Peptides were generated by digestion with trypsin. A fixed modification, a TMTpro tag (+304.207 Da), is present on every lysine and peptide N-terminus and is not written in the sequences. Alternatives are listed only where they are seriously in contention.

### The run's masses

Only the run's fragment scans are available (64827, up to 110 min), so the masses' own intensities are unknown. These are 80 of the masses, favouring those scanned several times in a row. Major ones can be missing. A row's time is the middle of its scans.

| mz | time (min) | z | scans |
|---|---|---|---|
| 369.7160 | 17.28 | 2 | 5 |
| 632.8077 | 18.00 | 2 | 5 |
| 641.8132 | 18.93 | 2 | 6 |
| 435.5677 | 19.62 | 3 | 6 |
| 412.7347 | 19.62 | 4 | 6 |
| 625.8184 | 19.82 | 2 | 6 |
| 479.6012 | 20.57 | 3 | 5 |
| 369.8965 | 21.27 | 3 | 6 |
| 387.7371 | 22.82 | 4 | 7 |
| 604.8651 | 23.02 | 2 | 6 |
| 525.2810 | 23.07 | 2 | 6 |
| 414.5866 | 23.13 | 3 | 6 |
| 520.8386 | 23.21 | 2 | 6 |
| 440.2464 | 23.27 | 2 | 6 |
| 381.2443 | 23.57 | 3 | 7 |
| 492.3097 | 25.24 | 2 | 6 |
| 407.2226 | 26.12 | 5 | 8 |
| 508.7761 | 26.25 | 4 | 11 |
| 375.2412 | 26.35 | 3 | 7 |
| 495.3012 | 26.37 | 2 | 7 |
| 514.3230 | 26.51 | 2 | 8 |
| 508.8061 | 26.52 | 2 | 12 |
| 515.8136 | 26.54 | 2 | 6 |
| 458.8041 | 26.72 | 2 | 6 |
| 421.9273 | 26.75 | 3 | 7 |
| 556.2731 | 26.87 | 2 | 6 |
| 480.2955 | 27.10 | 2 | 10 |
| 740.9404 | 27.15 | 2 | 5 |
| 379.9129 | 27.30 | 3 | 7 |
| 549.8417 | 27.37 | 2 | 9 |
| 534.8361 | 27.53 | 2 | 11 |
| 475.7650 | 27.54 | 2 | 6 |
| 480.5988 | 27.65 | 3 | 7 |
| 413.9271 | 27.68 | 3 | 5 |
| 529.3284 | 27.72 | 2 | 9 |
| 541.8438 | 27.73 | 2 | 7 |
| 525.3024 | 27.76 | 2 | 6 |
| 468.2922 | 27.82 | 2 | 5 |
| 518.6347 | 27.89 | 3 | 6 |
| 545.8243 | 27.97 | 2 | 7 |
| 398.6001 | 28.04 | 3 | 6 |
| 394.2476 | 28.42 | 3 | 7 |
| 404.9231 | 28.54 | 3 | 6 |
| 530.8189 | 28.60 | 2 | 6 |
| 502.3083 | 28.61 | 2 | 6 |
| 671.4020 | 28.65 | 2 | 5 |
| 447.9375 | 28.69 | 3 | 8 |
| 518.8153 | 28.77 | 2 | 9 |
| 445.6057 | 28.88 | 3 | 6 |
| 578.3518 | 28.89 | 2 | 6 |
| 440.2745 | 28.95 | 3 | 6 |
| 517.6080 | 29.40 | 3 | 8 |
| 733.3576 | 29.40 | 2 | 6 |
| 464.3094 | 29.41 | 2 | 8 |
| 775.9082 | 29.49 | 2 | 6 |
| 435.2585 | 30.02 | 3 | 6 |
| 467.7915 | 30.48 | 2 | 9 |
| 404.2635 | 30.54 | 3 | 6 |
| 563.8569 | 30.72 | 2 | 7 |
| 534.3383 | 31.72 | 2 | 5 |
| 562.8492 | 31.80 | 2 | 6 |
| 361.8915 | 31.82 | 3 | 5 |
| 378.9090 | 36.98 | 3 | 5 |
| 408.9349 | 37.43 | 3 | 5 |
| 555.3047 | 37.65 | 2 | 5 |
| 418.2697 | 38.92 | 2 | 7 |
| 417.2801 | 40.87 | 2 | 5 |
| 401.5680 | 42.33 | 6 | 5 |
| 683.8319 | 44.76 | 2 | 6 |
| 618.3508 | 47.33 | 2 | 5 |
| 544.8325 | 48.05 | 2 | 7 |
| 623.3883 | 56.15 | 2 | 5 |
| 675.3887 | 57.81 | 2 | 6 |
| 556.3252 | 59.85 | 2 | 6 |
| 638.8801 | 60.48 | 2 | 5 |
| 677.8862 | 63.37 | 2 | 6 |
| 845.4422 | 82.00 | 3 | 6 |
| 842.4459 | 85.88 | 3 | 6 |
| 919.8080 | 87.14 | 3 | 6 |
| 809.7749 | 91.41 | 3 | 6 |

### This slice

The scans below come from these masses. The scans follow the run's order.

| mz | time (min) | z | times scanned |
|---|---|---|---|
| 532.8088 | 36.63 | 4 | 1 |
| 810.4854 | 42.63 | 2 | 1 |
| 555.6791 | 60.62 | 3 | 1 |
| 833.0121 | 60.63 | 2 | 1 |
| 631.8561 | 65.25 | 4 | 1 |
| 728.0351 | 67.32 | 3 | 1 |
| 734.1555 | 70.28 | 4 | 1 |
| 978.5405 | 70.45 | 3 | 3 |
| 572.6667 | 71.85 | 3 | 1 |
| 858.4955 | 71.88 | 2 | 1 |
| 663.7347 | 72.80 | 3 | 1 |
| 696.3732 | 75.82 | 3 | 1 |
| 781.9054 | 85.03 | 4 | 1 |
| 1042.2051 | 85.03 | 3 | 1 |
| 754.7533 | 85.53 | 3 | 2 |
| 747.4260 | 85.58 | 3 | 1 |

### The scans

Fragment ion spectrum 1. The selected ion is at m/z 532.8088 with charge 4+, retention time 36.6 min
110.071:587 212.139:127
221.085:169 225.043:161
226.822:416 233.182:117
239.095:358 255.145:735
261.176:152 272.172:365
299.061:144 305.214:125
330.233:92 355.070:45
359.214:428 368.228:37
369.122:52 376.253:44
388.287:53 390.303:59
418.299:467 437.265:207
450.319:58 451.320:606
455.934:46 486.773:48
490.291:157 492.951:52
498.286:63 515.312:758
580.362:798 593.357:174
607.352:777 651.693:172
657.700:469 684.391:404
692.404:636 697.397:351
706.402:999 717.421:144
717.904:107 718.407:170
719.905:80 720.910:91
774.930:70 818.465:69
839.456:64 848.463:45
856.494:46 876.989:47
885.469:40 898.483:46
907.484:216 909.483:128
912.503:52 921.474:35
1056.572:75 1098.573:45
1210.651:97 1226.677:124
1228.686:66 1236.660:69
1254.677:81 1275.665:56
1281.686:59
Match: ANINRPVSGPTHEK, 0.99
Fragment annotation:
- 110.071: imm H
- 305.214: tag ion
- 359.214: y(3)++
- 376.253: b(1)+
- 437.265: b(5)++
- 451.320: y(1)+
- 486.773: y(6)++
- 490.291: b(2)+
- 580.362: y(2)+
- 607.352: b(9)++
- 697.397: b(11)-H2O++
- 706.402: b(11)++
- 717.421: b(4)+
- 774.930: b(12)++
- 818.465: y(4)+
- 839.456: b(13)++
- 856.494: b(5)-NH3+
- 876.989: y(13)++

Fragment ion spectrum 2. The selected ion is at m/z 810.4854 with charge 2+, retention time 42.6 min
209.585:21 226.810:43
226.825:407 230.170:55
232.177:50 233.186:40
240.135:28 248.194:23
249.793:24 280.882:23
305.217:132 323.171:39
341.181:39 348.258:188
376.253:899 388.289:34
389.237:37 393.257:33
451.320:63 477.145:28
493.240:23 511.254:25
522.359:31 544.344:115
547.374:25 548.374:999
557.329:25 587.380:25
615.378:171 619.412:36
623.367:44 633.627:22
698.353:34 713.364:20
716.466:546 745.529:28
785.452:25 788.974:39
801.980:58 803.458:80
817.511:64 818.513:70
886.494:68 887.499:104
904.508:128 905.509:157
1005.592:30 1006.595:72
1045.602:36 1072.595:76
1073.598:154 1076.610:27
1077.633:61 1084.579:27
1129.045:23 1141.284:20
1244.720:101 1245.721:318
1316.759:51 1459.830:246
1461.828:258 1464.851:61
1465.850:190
Match: APAATSTPAPK, 0.99
Fragment annotation:
- 240.135: internal PAA
- 305.217: tag ion
- 341.181: internal PAAT
- 348.258: a(1)+
- 376.253: b(1)+
- 451.320: y(1)+
- 544.344: b(3)+
- 548.374: y(2)+
- 615.378: b(4)+
- 619.412: y(3)+
- 716.466: y(4)+
- 785.452: b(6)-H2O+
- 801.980: precursor-NH3++
- 803.458: b(6)+
- 817.511: y(5)+
- 886.494: b(7)-H2O+
- 904.508: b(7)+
- 1005.592: y(7)+
- 1072.595: b(9)+
- 1244.720: y(10)+

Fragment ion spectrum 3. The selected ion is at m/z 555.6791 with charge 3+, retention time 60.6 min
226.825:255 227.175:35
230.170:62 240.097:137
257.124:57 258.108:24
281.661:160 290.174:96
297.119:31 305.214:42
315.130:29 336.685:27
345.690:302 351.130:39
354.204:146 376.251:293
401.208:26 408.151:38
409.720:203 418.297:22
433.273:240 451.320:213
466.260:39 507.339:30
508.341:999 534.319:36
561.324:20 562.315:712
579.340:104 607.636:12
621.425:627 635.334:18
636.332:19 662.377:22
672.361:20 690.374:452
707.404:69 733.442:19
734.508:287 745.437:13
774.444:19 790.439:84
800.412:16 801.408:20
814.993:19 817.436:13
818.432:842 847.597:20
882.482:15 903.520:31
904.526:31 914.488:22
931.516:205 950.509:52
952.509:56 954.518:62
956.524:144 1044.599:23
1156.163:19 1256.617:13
Match: AGEQQIIIGK, 0.99
Fragment annotation:
- 227.175: internal II
- 240.097: internal EQ-H2O
- 257.124: internal QQ
- 258.108: internal EQ
- 297.119: internal GEQ-H2O
- 305.214: tag ion
- 315.130: internal GEQ
- 376.251: b(1)+
- 433.273: b(2)+
- 451.320: y(1)+
- 508.341: y(2)+
- 534.319: a(3)+
- 562.315: b(3)+
- 621.425: y(3)+
- 662.377: a(4)+
- 672.361: b(4)-H2O+
- 690.374: b(4)+
- 734.508: y(4)+
- 790.439: a(5)+
- 801.408: b(5)-NH3+
- 818.432: b(5)+
- 847.597: y(5)+
- 903.520: a(6)+
- 904.526: a(6)+ isotope
- 914.488: b(6)-NH3+
- 931.516: b(6)+
- 1044.599: b(7)+

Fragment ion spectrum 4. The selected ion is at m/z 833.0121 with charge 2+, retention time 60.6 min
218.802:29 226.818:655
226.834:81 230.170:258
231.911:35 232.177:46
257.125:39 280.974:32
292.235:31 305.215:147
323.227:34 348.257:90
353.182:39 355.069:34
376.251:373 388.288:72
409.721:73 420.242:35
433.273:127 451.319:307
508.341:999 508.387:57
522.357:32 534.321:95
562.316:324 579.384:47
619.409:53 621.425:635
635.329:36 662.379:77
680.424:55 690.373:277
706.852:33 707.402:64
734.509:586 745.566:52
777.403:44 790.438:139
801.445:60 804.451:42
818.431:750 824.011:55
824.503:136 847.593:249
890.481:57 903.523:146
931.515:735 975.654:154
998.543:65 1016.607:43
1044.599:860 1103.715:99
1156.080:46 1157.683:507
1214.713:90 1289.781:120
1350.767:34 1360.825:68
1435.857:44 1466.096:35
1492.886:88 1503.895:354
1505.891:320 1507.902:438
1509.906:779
Same neutral mass as scan 3, in a different charge state and at about the same time. Recurring here: that scan's b(5)+, b(6)+, b(7)+, y(1)+, y(2)+, y(3)+, y(4)+ and y(5)+.
Match: AGEQQIIIGK, 0.99
Fragment annotation:
- 257.125: internal QQ
- 305.215: tag ion
- 348.257: a(1)+
- 376.251: b(1)+
- 433.273: b(2)+
- 451.319: y(1)+
- 508.341: y(2)+
- 534.321: a(3)+
- 562.316: b(3)+
- 621.425: y(3)+
- 662.379: a(4)+
- 690.373: b(4)+
- 734.509: y(4)+
- 790.438: a(5)+
- 818.431: b(5)+
- 824.011: precursor-H2O++
- 824.503: precursor-NH3++
- 847.593: y(5)+
- 903.523: a(6)+
- 931.515: b(6)+
- 975.654: y(6)+
- 1016.607: a(7)+
- 1044.599: b(7)+
- 1103.715: y(7)+
- 1157.683: b(8)+
- 1214.713: b(9)+
- 1289.781: y(9)+

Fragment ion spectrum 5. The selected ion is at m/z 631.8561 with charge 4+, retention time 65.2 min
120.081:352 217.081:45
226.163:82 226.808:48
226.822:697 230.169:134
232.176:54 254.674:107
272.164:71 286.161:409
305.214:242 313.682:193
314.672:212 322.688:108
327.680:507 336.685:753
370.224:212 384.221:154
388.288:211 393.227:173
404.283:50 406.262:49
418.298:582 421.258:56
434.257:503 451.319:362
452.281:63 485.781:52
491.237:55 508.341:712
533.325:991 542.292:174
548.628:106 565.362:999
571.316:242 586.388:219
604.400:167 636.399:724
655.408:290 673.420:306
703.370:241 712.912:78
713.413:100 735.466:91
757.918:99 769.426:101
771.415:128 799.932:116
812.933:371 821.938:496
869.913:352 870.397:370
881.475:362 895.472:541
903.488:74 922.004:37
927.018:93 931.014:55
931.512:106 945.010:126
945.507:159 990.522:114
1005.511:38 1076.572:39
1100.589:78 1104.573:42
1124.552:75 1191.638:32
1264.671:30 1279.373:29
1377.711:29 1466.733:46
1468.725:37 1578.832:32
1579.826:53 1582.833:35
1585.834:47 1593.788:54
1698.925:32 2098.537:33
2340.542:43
Match: EHTILSDDRGITFVAGGK, 0.99
Fragment annotation:
- 120.081: imm F
- 226.163: y(1)++
- 254.674: y(2)++
- 286.161: b(2)++
- 305.214: tag ion
- 327.680: b(3)-H2O++
- 336.685: b(3)++
- 384.221: b(4)-H2O++
- 393.227: b(4)++
- 406.262: a(1)+
- 434.257: b(1)+
- 451.319: y(1)+
- 508.341: y(2)+
- 565.362: y(3)+
- 571.316: b(2)+
- 636.399: y(4)+
- 712.912: y(11)++
- 713.413: y(11)++ isotope
- 735.466: y(5)+
- 771.415: b(11)++
- 812.933: b(12)-H2O++
- 821.938: b(12)++
- 895.472: b(13)++
- 927.018: y(15)++
- 945.010: b(14)++
- 945.507: b(14)++ isotope
- 1100.589: b(7)+

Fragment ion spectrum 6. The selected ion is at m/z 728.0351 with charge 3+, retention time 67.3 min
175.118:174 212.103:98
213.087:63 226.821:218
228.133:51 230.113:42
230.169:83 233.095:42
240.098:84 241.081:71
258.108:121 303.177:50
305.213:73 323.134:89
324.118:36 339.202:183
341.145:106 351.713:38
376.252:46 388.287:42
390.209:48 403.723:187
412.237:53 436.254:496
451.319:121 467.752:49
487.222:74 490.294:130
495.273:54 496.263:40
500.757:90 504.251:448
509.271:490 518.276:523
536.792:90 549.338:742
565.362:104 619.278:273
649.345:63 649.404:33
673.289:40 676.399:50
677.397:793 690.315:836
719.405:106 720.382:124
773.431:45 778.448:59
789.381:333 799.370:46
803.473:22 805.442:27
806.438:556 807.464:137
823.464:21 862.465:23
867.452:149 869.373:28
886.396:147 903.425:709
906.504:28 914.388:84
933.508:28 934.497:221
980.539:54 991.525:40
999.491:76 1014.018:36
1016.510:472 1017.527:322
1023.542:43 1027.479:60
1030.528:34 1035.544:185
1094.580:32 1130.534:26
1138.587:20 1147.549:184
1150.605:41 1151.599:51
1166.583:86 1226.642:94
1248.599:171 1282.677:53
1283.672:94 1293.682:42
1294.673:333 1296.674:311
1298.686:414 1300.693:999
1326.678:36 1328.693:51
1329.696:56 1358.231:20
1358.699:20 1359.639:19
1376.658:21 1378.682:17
Match: MIQEQTMLNVADNSGAR, 0.99
Fragment annotation:
- 175.118: y(1)+
- 212.103: internal QT-H2O
- 228.133: internal LN
- 230.113: internal QT
- 233.095: internal TM
- 240.098: internal QE-H2O
- 258.108: internal QE
- 303.177: y(3)+
- 305.213: tag ion
- 390.209: y(4)+
- 436.254: b(1)+
- 487.222: y(5)-NH3+
- 504.251: y(5)+
- 549.338: b(2)+
- 619.278: y(6)+
- 649.404: a(3)+
- 673.289: y(7)-NH3+
- 677.397: b(3)+
- 690.315: y(7)+
- 778.448: a(4)+
- 789.381: y(8)+
- 806.438: b(4)+
- 886.396: y(9)-NH3+
- 903.425: y(9)+
- 906.504: a(5)+
- 934.497: b(5)+
- 999.491: y(10)-NH3+
- 1016.510: y(10)+
- 1017.527: b(6)-H2O+
- 1035.544: b(6)+
- 1130.534: y(11)-NH3+
- 1138.587: a(7)+
- 1147.549: y(11)+
- 1166.583: b(7)+
- 1248.599: y(12)+
- 1359.639: y(13)-NH3+
- 1376.658: y(13)+
Likely also present: GASEAFISTLR (2+, m/z 728.41): b(4)+ 649.345, b(5)+ 720.382, b(6)+ 867.452, b(7)+ 980.539, y(9)+ 1023.542, y(10)+ 1094.580

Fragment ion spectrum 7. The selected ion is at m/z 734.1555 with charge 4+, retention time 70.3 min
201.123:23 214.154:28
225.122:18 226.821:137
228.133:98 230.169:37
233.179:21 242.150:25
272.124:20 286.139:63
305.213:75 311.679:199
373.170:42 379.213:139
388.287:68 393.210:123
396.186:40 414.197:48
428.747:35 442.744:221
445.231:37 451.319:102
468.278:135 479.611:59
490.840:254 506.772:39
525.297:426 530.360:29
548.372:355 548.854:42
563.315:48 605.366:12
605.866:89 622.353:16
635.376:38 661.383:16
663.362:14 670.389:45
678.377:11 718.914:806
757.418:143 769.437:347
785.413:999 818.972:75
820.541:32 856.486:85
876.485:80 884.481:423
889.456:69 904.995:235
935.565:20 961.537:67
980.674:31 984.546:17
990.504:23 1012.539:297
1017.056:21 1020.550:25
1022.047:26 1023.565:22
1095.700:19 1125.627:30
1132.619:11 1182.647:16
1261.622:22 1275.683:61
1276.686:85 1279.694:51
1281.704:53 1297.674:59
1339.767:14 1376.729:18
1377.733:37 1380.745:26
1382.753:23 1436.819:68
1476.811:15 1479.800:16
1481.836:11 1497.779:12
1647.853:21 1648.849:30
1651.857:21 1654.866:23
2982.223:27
Match: YGPYVQLGDVTPEDDKPK, 0.99
Fragment annotation:
- 201.123: internal VT
- 214.154: internal QL-CO
- 228.133: internal VQ
- 242.150: internal QL
- 272.124: internal GDV
- 286.139: internal LGD
- 305.213: tag ion
- 373.170: internal GDVT
- 414.197: internal QLGD
- 451.319: y(1)+
- 468.278: b(1)+
- 479.611: y(7)+++
- 490.840: y(3)++
- 525.297: b(2)+
- 530.360: y(2)-H2O+
- 548.372: y(2)+
- 605.866: y(5)++
- 622.353: b(3)+
- 661.383: y(6)-H2O++
- 663.362: internal DDK
- 670.389: y(6)++
- 718.914: y(7)++
- 757.418: a(4)+
- 769.437: y(8)++
- 785.413: b(4)+
- 818.972: y(9)++
- 856.486: a(5)+
- 876.485: y(10)++
- 884.481: b(5)+
- 889.456: internal PEDDK
- 904.995: y(11)++
- 961.537: y(12)++
- 980.674: y(3)+
- 984.546: a(6)+
- 1012.539: b(6)+
- 1017.056: y(13)-NH3++
- 1095.700: y(4)+
- 1125.627: b(7)+
- 1182.647: b(8)+
- 1297.674: b(9)+
- 1339.767: y(6)+
- 1436.819: y(7)+
- 1497.779: b(11)+

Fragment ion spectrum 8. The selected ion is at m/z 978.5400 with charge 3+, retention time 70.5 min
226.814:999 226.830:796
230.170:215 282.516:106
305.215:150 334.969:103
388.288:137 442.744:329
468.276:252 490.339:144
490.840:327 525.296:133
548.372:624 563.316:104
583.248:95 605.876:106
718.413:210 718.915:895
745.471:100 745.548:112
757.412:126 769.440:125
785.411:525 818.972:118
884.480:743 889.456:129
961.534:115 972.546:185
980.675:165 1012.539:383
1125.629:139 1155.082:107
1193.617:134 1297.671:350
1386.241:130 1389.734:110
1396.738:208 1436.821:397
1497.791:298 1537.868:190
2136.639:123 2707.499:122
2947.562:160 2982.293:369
The same neutral mass as scan 7, at another charge and at about the same time. Recurring here: scan 7's y(2)+, y(3)+, y(3)++, y(7)+, y(7)++, y(8)++, y(9)++ and y(12)++.
Match: YGPYVQLGDVTPEDDKPK, 0.99
Fragment annotation:
- 305.215: tag ion
- 468.276: b(1)+
- 490.840: y(3)++
- 525.296: b(2)+
- 548.372: y(2)+
- 718.915: y(7)++
- 769.440: y(8)++
- 785.411: b(4)+
- 818.972: y(9)++
- 884.480: b(5)+
- 889.456: internal PEDDK
- 961.534: y(12)++
- 972.546: precursor-H2O+++
- 980.675: y(3)+
- 1012.539: b(6)+
- 1125.629: b(7)+
- 1193.617: b(16)++
- 1297.671: b(9)+
- 1396.738: b(10)+
- 1436.821: y(7)+
- 1497.791: b(11)+
- 1537.868: y(8)+

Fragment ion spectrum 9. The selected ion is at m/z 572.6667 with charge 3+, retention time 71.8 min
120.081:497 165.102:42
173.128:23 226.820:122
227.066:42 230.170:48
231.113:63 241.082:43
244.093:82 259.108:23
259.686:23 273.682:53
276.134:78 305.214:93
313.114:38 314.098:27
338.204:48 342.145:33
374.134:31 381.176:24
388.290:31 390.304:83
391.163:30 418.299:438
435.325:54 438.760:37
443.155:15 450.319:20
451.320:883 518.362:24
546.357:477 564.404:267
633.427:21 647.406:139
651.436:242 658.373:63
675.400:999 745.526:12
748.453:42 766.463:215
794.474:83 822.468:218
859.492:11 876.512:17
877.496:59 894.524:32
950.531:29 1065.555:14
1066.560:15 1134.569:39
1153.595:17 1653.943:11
Match: LQEFQDSLK, 0.99
Fragment annotation:
- 120.081: imm F
- 244.093: internal QD
- 276.134: internal FQ
- 305.214: tag ion
- 390.304: a(1)+
- 391.163: internal FQD
- 418.299: b(1)+
- 438.760: y(5)-H2O++
- 451.320: y(1)+
- 518.362: a(2)+
- 546.357: b(2)+
- 564.404: y(2)+
- 633.427: y(3)-H2O+
- 647.406: a(3)+
- 651.436: y(3)+
- 658.373: b(3)-NH3+
- 675.400: b(3)+
- 748.453: y(4)-H2O+
- 766.463: y(4)+
- 794.474: a(4)+
- 822.468: b(4)+
- 876.512: y(5)-H2O+
- 877.496: y(5)-NH3+
- 894.524: y(5)+
- 950.531: b(5)+
- 1065.555: b(6)+
- 1066.560: b(6)+ isotope
- 1134.569: b(7)-H2O+

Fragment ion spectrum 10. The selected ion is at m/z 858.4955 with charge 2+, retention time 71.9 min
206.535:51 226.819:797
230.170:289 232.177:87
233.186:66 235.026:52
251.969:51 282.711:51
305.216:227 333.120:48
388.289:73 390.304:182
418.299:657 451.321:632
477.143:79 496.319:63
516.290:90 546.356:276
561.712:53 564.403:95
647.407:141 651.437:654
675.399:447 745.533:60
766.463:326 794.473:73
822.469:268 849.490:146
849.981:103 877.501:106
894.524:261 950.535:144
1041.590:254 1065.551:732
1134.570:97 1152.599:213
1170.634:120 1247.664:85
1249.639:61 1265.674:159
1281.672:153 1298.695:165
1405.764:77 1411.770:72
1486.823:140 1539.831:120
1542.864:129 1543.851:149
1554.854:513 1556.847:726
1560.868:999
The same neutral mass as scan 9, in a different charge state and at about the same time. Shared peaks include that scan's b(4)+, b(5)+, b(6)+, y(1)+, y(2)+, y(3)+, y(4)+ and y(5)+.
Match: LQEFQDSLK, 0.99
Fragment annotation:
- 305.216: tag ion
- 390.304: a(1)+
- 418.299: b(1)+
- 451.321: y(1)+
- 546.356: b(2)+
- 564.403: y(2)+
- 647.407: a(3)+
- 651.437: y(3)+
- 675.399: b(3)+
- 766.463: y(4)+
- 794.473: a(4)+
- 822.469: b(4)+
- 849.490: precursor-H2O++
- 849.981: precursor-NH3++
- 877.501: y(5)-NH3+
- 894.524: y(5)+
- 950.535: b(5)+
- 1041.590: y(6)+
- 1065.551: b(6)+
- 1134.570: b(7)-H2O+
- 1152.599: b(7)+
- 1170.634: y(7)+
- 1247.664: b(8)-H2O+
- 1265.674: b(8)+
- 1281.672: y(8)-NH3+
- 1298.695: y(8)+

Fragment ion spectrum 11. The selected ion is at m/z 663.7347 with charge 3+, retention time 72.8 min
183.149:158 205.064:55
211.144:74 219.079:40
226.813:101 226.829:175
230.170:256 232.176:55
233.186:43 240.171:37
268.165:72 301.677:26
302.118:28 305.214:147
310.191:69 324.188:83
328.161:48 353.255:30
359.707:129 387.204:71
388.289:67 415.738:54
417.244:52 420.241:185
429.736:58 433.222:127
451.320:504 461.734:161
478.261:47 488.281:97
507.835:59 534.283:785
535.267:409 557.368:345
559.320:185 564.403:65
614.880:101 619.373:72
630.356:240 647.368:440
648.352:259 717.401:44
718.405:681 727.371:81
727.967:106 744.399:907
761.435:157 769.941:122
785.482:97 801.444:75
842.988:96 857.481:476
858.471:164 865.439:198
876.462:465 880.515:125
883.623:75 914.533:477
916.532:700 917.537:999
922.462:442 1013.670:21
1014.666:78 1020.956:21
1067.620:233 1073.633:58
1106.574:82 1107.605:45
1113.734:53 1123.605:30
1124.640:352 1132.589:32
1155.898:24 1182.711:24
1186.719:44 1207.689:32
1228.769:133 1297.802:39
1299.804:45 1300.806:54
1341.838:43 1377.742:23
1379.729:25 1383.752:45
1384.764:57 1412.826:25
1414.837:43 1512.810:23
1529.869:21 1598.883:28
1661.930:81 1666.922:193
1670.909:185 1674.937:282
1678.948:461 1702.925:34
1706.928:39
Match: DDIIDVMKK, 0.99
Fragment annotation:
- 305.214: tag ion
- 420.241: b(1)+
- 451.320: y(1)+
- 507.835: y(3)++
- 535.267: b(2)+
- 557.368: y(4)++
- 614.880: y(5)++
- 648.352: b(3)+
- 727.967: y(7)++
- 761.435: b(4)+
- 769.941: b(8)++
- 785.482: y(8)++
- 876.462: b(5)+
- 883.623: y(2)+
- 1014.666: y(3)+
- 1106.574: b(7)+
- 1113.734: y(4)+
- 1228.769: y(5)+
- 1341.838: y(6)+
Likely also present: NDIAM[+15.9949]GPLINAAALER (3+, m/z 663.70): y(3)+ 417.244, y(4)+ 488.281, b(2)+ 534.283, y(5)+ 559.320, y(6)+ 630.356, b(3)+ 647.368, b(4)+ 718.405, y(7)+ 744.399, y(8)+ 857.481, b(5)+ 865.439, b(6)+ 922.462, y(10)+ 1067.620, y(11)+ 1124.640

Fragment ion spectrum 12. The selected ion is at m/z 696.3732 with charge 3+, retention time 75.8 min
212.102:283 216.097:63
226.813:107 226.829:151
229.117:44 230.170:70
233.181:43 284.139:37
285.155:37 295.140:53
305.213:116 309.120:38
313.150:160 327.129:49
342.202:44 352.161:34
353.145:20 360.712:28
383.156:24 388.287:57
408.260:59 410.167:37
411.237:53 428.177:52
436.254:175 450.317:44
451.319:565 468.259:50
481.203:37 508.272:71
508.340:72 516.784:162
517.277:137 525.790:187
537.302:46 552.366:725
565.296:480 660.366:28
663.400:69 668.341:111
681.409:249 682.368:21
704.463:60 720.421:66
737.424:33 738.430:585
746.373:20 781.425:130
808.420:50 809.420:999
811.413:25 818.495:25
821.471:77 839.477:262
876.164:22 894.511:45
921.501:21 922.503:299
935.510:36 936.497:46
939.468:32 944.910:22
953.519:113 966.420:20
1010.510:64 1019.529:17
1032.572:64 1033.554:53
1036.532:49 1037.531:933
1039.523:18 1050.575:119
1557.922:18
Match: MEMLIDPNTGETK, 0.99
Fragment annotation:
- 212.102: internal PN
- 216.097: internal NT
- 229.117: internal ID
- 295.140: internal PNT-H2O
- 305.213: tag ion
- 313.150: internal PNT
- 327.129: internal DPN
- 342.202: internal LID
- 360.712: y(4)-H2O++
- 408.260: a(1)+
- 411.237: y(5)-H2O++
- 428.177: internal DPNT
- 436.254: b(1)+
- 451.319: y(1)+
- 468.259: y(6)-H2O++
- 508.272: y(11)+++
- 516.784: y(7)-H2O++
- 517.277: y(7)-NH3++
- 525.790: y(7)++
- 537.302: a(2)+
- 552.366: y(2)+
- 565.296: b(2)+
- 663.400: y(3)-H2O+
- 668.341: a(3)+
- 681.409: y(3)+
- 720.421: y(4)-H2O+
- 738.430: y(4)+
- 781.425: a(4)+
- 809.420: b(4)+
- 821.471: y(5)-H2O+
- 839.477: y(5)+
- 894.511: a(5)+
- 922.503: b(5)+
- 935.510: y(6)-H2O+
- 936.497: y(6)-NH3+
- 953.519: y(6)+
- 1019.529: b(6)-H2O+
- 1032.572: y(7)-H2O+
- 1033.554: y(7)-NH3+
- 1037.531: b(6)+
- 1050.575: y(7)+

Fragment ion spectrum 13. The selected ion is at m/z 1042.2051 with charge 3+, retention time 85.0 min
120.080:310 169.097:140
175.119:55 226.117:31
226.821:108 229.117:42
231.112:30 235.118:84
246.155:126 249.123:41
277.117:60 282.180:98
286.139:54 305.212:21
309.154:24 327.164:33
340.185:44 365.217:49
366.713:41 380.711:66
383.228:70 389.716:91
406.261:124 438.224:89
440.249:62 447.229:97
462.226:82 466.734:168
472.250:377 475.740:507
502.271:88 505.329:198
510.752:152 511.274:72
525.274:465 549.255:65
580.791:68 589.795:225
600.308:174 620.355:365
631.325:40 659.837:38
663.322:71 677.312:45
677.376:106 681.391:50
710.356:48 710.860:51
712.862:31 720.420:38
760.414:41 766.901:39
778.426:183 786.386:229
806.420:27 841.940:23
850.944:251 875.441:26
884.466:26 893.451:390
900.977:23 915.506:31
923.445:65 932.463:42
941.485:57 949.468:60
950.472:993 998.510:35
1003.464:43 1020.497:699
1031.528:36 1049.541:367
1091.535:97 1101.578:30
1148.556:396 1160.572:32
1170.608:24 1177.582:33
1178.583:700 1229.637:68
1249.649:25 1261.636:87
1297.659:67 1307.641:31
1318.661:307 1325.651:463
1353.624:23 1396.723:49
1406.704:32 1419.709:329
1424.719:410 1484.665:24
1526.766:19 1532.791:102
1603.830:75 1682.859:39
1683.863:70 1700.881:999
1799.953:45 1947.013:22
Match: TVDGTDGVEFVPALTGLGAPHWQPEAR, 0.99
Fragment annotation:
- 120.080: imm F
- 169.097: internal PA
- 175.119: y(1)+
- 226.117: internal QP
- 229.117: internal VE
- 235.118: internal PH
- 246.155: y(2)+
- 249.123: internal EF-CO
- 277.117: internal EF
- 282.180: internal PAL
- 286.139: internal GVE
- 305.212: tag ion
- 383.228: internal PALT
- 406.261: b(1)+
- 440.249: internal PALTG
- 462.226: y(7)++
- 472.250: y(4)+
- 505.329: b(2)+
- 510.752: y(8)++
- 549.255: internal PHWQ
- 600.308: y(5)+
- 620.355: b(3)+
- 631.325: y(11)++
- 659.837: y(12)++
- 677.376: b(4)+
- 710.356: y(13)++
- 710.860: y(13)++ isotope
- 760.414: b(5)-H2O+
- 766.901: y(14)++
- 778.426: b(5)+
- 786.386: y(6)+
- 841.940: y(16)-H2O++
- 850.944: y(16)++
- 875.441: b(6)-H2O+
- 893.451: b(6)+
- 923.445: y(7)+
- 932.463: b(7)-H2O+
- 950.472: b(7)+
- 1003.464: y(8)-NH3+
- 1020.497: y(8)+
- 1031.528: b(8)-H2O+
- 1049.541: b(8)+
- 1091.535: y(9)+
- 1148.556: y(10)+
- 1160.572: b(9)-H2O+
- 1178.583: b(9)+
- 1261.636: y(11)+
- 1297.659: a(10)+
- 1307.641: b(10)-H2O+
- 1318.661: y(12)+
- 1325.651: b(10)+
- 1396.723: a(11)+
- 1406.704: b(11)-H2O+
- 1419.709: y(13)+
- 1424.719: b(11)+
- 1532.791: y(14)+
- 1603.830: y(15)+
- 1682.859: y(16)-H2O+
- 1683.863: y(16)-NH3+
- 1700.881: y(16)+
- 1799.953: y(17)+
- 1947.013: y(18)+

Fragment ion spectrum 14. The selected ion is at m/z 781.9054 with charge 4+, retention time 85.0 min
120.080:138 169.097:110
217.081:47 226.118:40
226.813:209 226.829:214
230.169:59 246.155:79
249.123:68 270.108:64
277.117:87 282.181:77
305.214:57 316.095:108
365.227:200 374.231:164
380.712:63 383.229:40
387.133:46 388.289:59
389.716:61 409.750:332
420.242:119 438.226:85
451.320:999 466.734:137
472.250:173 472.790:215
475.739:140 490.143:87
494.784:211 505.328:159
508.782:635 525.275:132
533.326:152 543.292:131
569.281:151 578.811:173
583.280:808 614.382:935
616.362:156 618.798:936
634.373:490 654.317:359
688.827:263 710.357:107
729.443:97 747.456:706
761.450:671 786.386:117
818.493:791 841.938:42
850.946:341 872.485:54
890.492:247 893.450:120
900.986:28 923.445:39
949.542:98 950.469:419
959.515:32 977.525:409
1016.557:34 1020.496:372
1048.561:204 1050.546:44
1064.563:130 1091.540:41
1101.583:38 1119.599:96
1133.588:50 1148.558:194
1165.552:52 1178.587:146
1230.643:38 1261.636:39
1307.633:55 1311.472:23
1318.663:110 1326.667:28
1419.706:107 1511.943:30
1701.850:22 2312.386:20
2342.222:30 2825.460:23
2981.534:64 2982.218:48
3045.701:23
Same neutral mass as scan 13, in a different charge state and at about the same time. The peaks in common include scan 13's y(8)+, y(9)+, y(10)+, y(11)+, y(12)+, y(13)+, y(13)++ and y(16)++.
Match: TVDGTDGVEFVPALTGLGAPHWQPEAR, 0.99
Fragment annotation:
- 120.080: imm F
- 226.118: internal GAP
- 246.155: y(2)+
- 282.181: internal PAL
- 305.214: tag ion
- 383.229: internal PALT
- 472.250: y(4)+
- 505.328: b(2)+
- 583.280: y(5)-NH3+
- 710.357: y(13)++
- 786.386: y(6)+
- 841.938: y(16)-H2O++
- 850.946: y(16)++
- 893.450: b(6)+
- 923.445: y(7)+
- 950.469: b(7)+
- 1020.496: y(8)+
- 1091.540: y(9)+
- 1148.558: y(10)+
- 1178.587: b(9)+
- 1261.636: y(11)+
- 1307.633: b(10)-H2O+
- 1318.663: y(12)+
- 1419.706: y(13)+

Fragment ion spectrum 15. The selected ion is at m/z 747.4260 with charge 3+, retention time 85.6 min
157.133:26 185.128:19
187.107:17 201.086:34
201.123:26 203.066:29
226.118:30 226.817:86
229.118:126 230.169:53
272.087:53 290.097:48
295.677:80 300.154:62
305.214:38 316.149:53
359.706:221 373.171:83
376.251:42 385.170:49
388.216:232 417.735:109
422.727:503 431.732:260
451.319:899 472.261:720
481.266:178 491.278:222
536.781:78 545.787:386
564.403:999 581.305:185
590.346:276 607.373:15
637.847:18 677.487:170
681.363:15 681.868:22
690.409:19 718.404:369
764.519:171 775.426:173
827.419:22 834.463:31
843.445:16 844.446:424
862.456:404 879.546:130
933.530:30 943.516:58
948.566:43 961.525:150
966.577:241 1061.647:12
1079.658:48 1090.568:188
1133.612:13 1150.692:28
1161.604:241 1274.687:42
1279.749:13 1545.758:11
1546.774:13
Match: ADVQGSVEAISDSLLK, 0.99
Fragment annotation:
- 157.133: internal AI-CO
- 185.128: internal AI
- 187.107: internal SV
- 201.086: internal EA
- 201.123: internal IS
- 203.066: internal SD
- 229.118: internal VE
- 272.087: internal SDS-H2O
- 290.097: internal SDS
- 300.154: internal VEA
- 305.214: tag ion
- 316.149: internal SVE
- 373.171: internal GSVE
- 376.251: b(1)+
- 451.319: y(1)+
- 491.278: b(2)+
- 564.403: y(2)+
- 590.346: b(3)+
- 677.487: y(3)+
- 690.409: a(4)+
- 718.404: b(4)+
- 764.519: y(4)+
- 775.426: b(5)+
- 834.463: a(6)+
- 844.446: b(6)-H2O+
- 862.456: b(6)+
- 879.546: y(5)+
- 933.530: a(7)+
- 943.516: b(7)-H2O+
- 948.566: y(6)-H2O+
- 961.525: b(7)+
- 966.577: y(6)+
- 1061.647: y(7)-H2O+
- 1079.658: y(7)+
- 1090.568: b(8)+
- 1133.612: a(9)+
- 1150.692: y(8)+
- 1161.604: b(9)+
- 1274.687: b(10)+
- 1279.749: y(9)+
- 1545.758: b(13)-H2O+
- 1546.774: b(13)-H2O+ isotope

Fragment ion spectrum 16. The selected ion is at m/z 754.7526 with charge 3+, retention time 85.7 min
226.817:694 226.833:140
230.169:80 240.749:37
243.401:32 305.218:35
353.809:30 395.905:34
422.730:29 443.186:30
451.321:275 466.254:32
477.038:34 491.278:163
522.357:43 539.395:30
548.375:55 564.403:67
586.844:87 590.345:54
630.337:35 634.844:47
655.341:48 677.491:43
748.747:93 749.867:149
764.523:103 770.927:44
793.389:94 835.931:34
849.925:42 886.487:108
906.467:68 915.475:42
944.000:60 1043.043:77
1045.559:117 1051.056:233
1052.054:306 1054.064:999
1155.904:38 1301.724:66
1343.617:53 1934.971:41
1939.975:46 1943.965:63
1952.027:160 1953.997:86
Against scan 15, this peptide measures about 21.98 Da heavier. Recurring here: scan 15's b(2)+, b(3)+, y(1)+, y(2)+, y(3)+ and y(4)+. Moved by the same mass: scan 15's y(9)+ to 1301.724.
Match: ADVQGSVEAISDSLLK, carrying a sodium ion in place of a proton (+21.982 Da) at an undetermined site, 0.90
Fragment annotation:
- 451.321: y(1)+
- 491.278: b(2)+
- 564.403: y(2)+
- 586.844: y(8)++
- 590.345: b(3)+
- 677.491: y(3)+
- 748.747: precursor-H2O+++
- 764.523: y(4)+
- 886.487: y(14)++
- 944.000: y(15)++
- 1301.724: y(9)+

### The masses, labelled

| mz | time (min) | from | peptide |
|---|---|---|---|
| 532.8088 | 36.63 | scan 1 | ANINRPVSGPTHEK |
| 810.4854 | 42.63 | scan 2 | APAATSTPAPK |
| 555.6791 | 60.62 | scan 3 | AGEQQIIIGK |
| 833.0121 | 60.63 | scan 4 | AGEQQIIIGK |
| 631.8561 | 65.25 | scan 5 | EHTILSDDRGITFVAGGK |
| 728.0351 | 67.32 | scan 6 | MIQEQTMLNVADNSGAR |
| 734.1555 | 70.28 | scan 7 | YGPYVQLGDVTPEDDKPK |
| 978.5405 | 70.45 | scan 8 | YGPYVQLGDVTPEDDKPK |
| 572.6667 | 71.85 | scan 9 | LQEFQDSLK |
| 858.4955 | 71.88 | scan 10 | LQEFQDSLK |
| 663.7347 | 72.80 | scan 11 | DDIIDVMKK |
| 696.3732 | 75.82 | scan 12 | MEMLIDPNTGETK |
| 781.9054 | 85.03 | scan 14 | TVDGTDGVEFVPALTGLGAPHWQPEAR |
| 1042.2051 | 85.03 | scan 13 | TVDGTDGVEFVPALTGLGAPHWQPEAR |
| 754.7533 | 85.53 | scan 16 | ADVQGSVEAISDSLLK plus a sodium ion in place of a proton (+21.982 Da), site not determined |
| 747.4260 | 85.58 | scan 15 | ADVQGSVEAISDSLLK |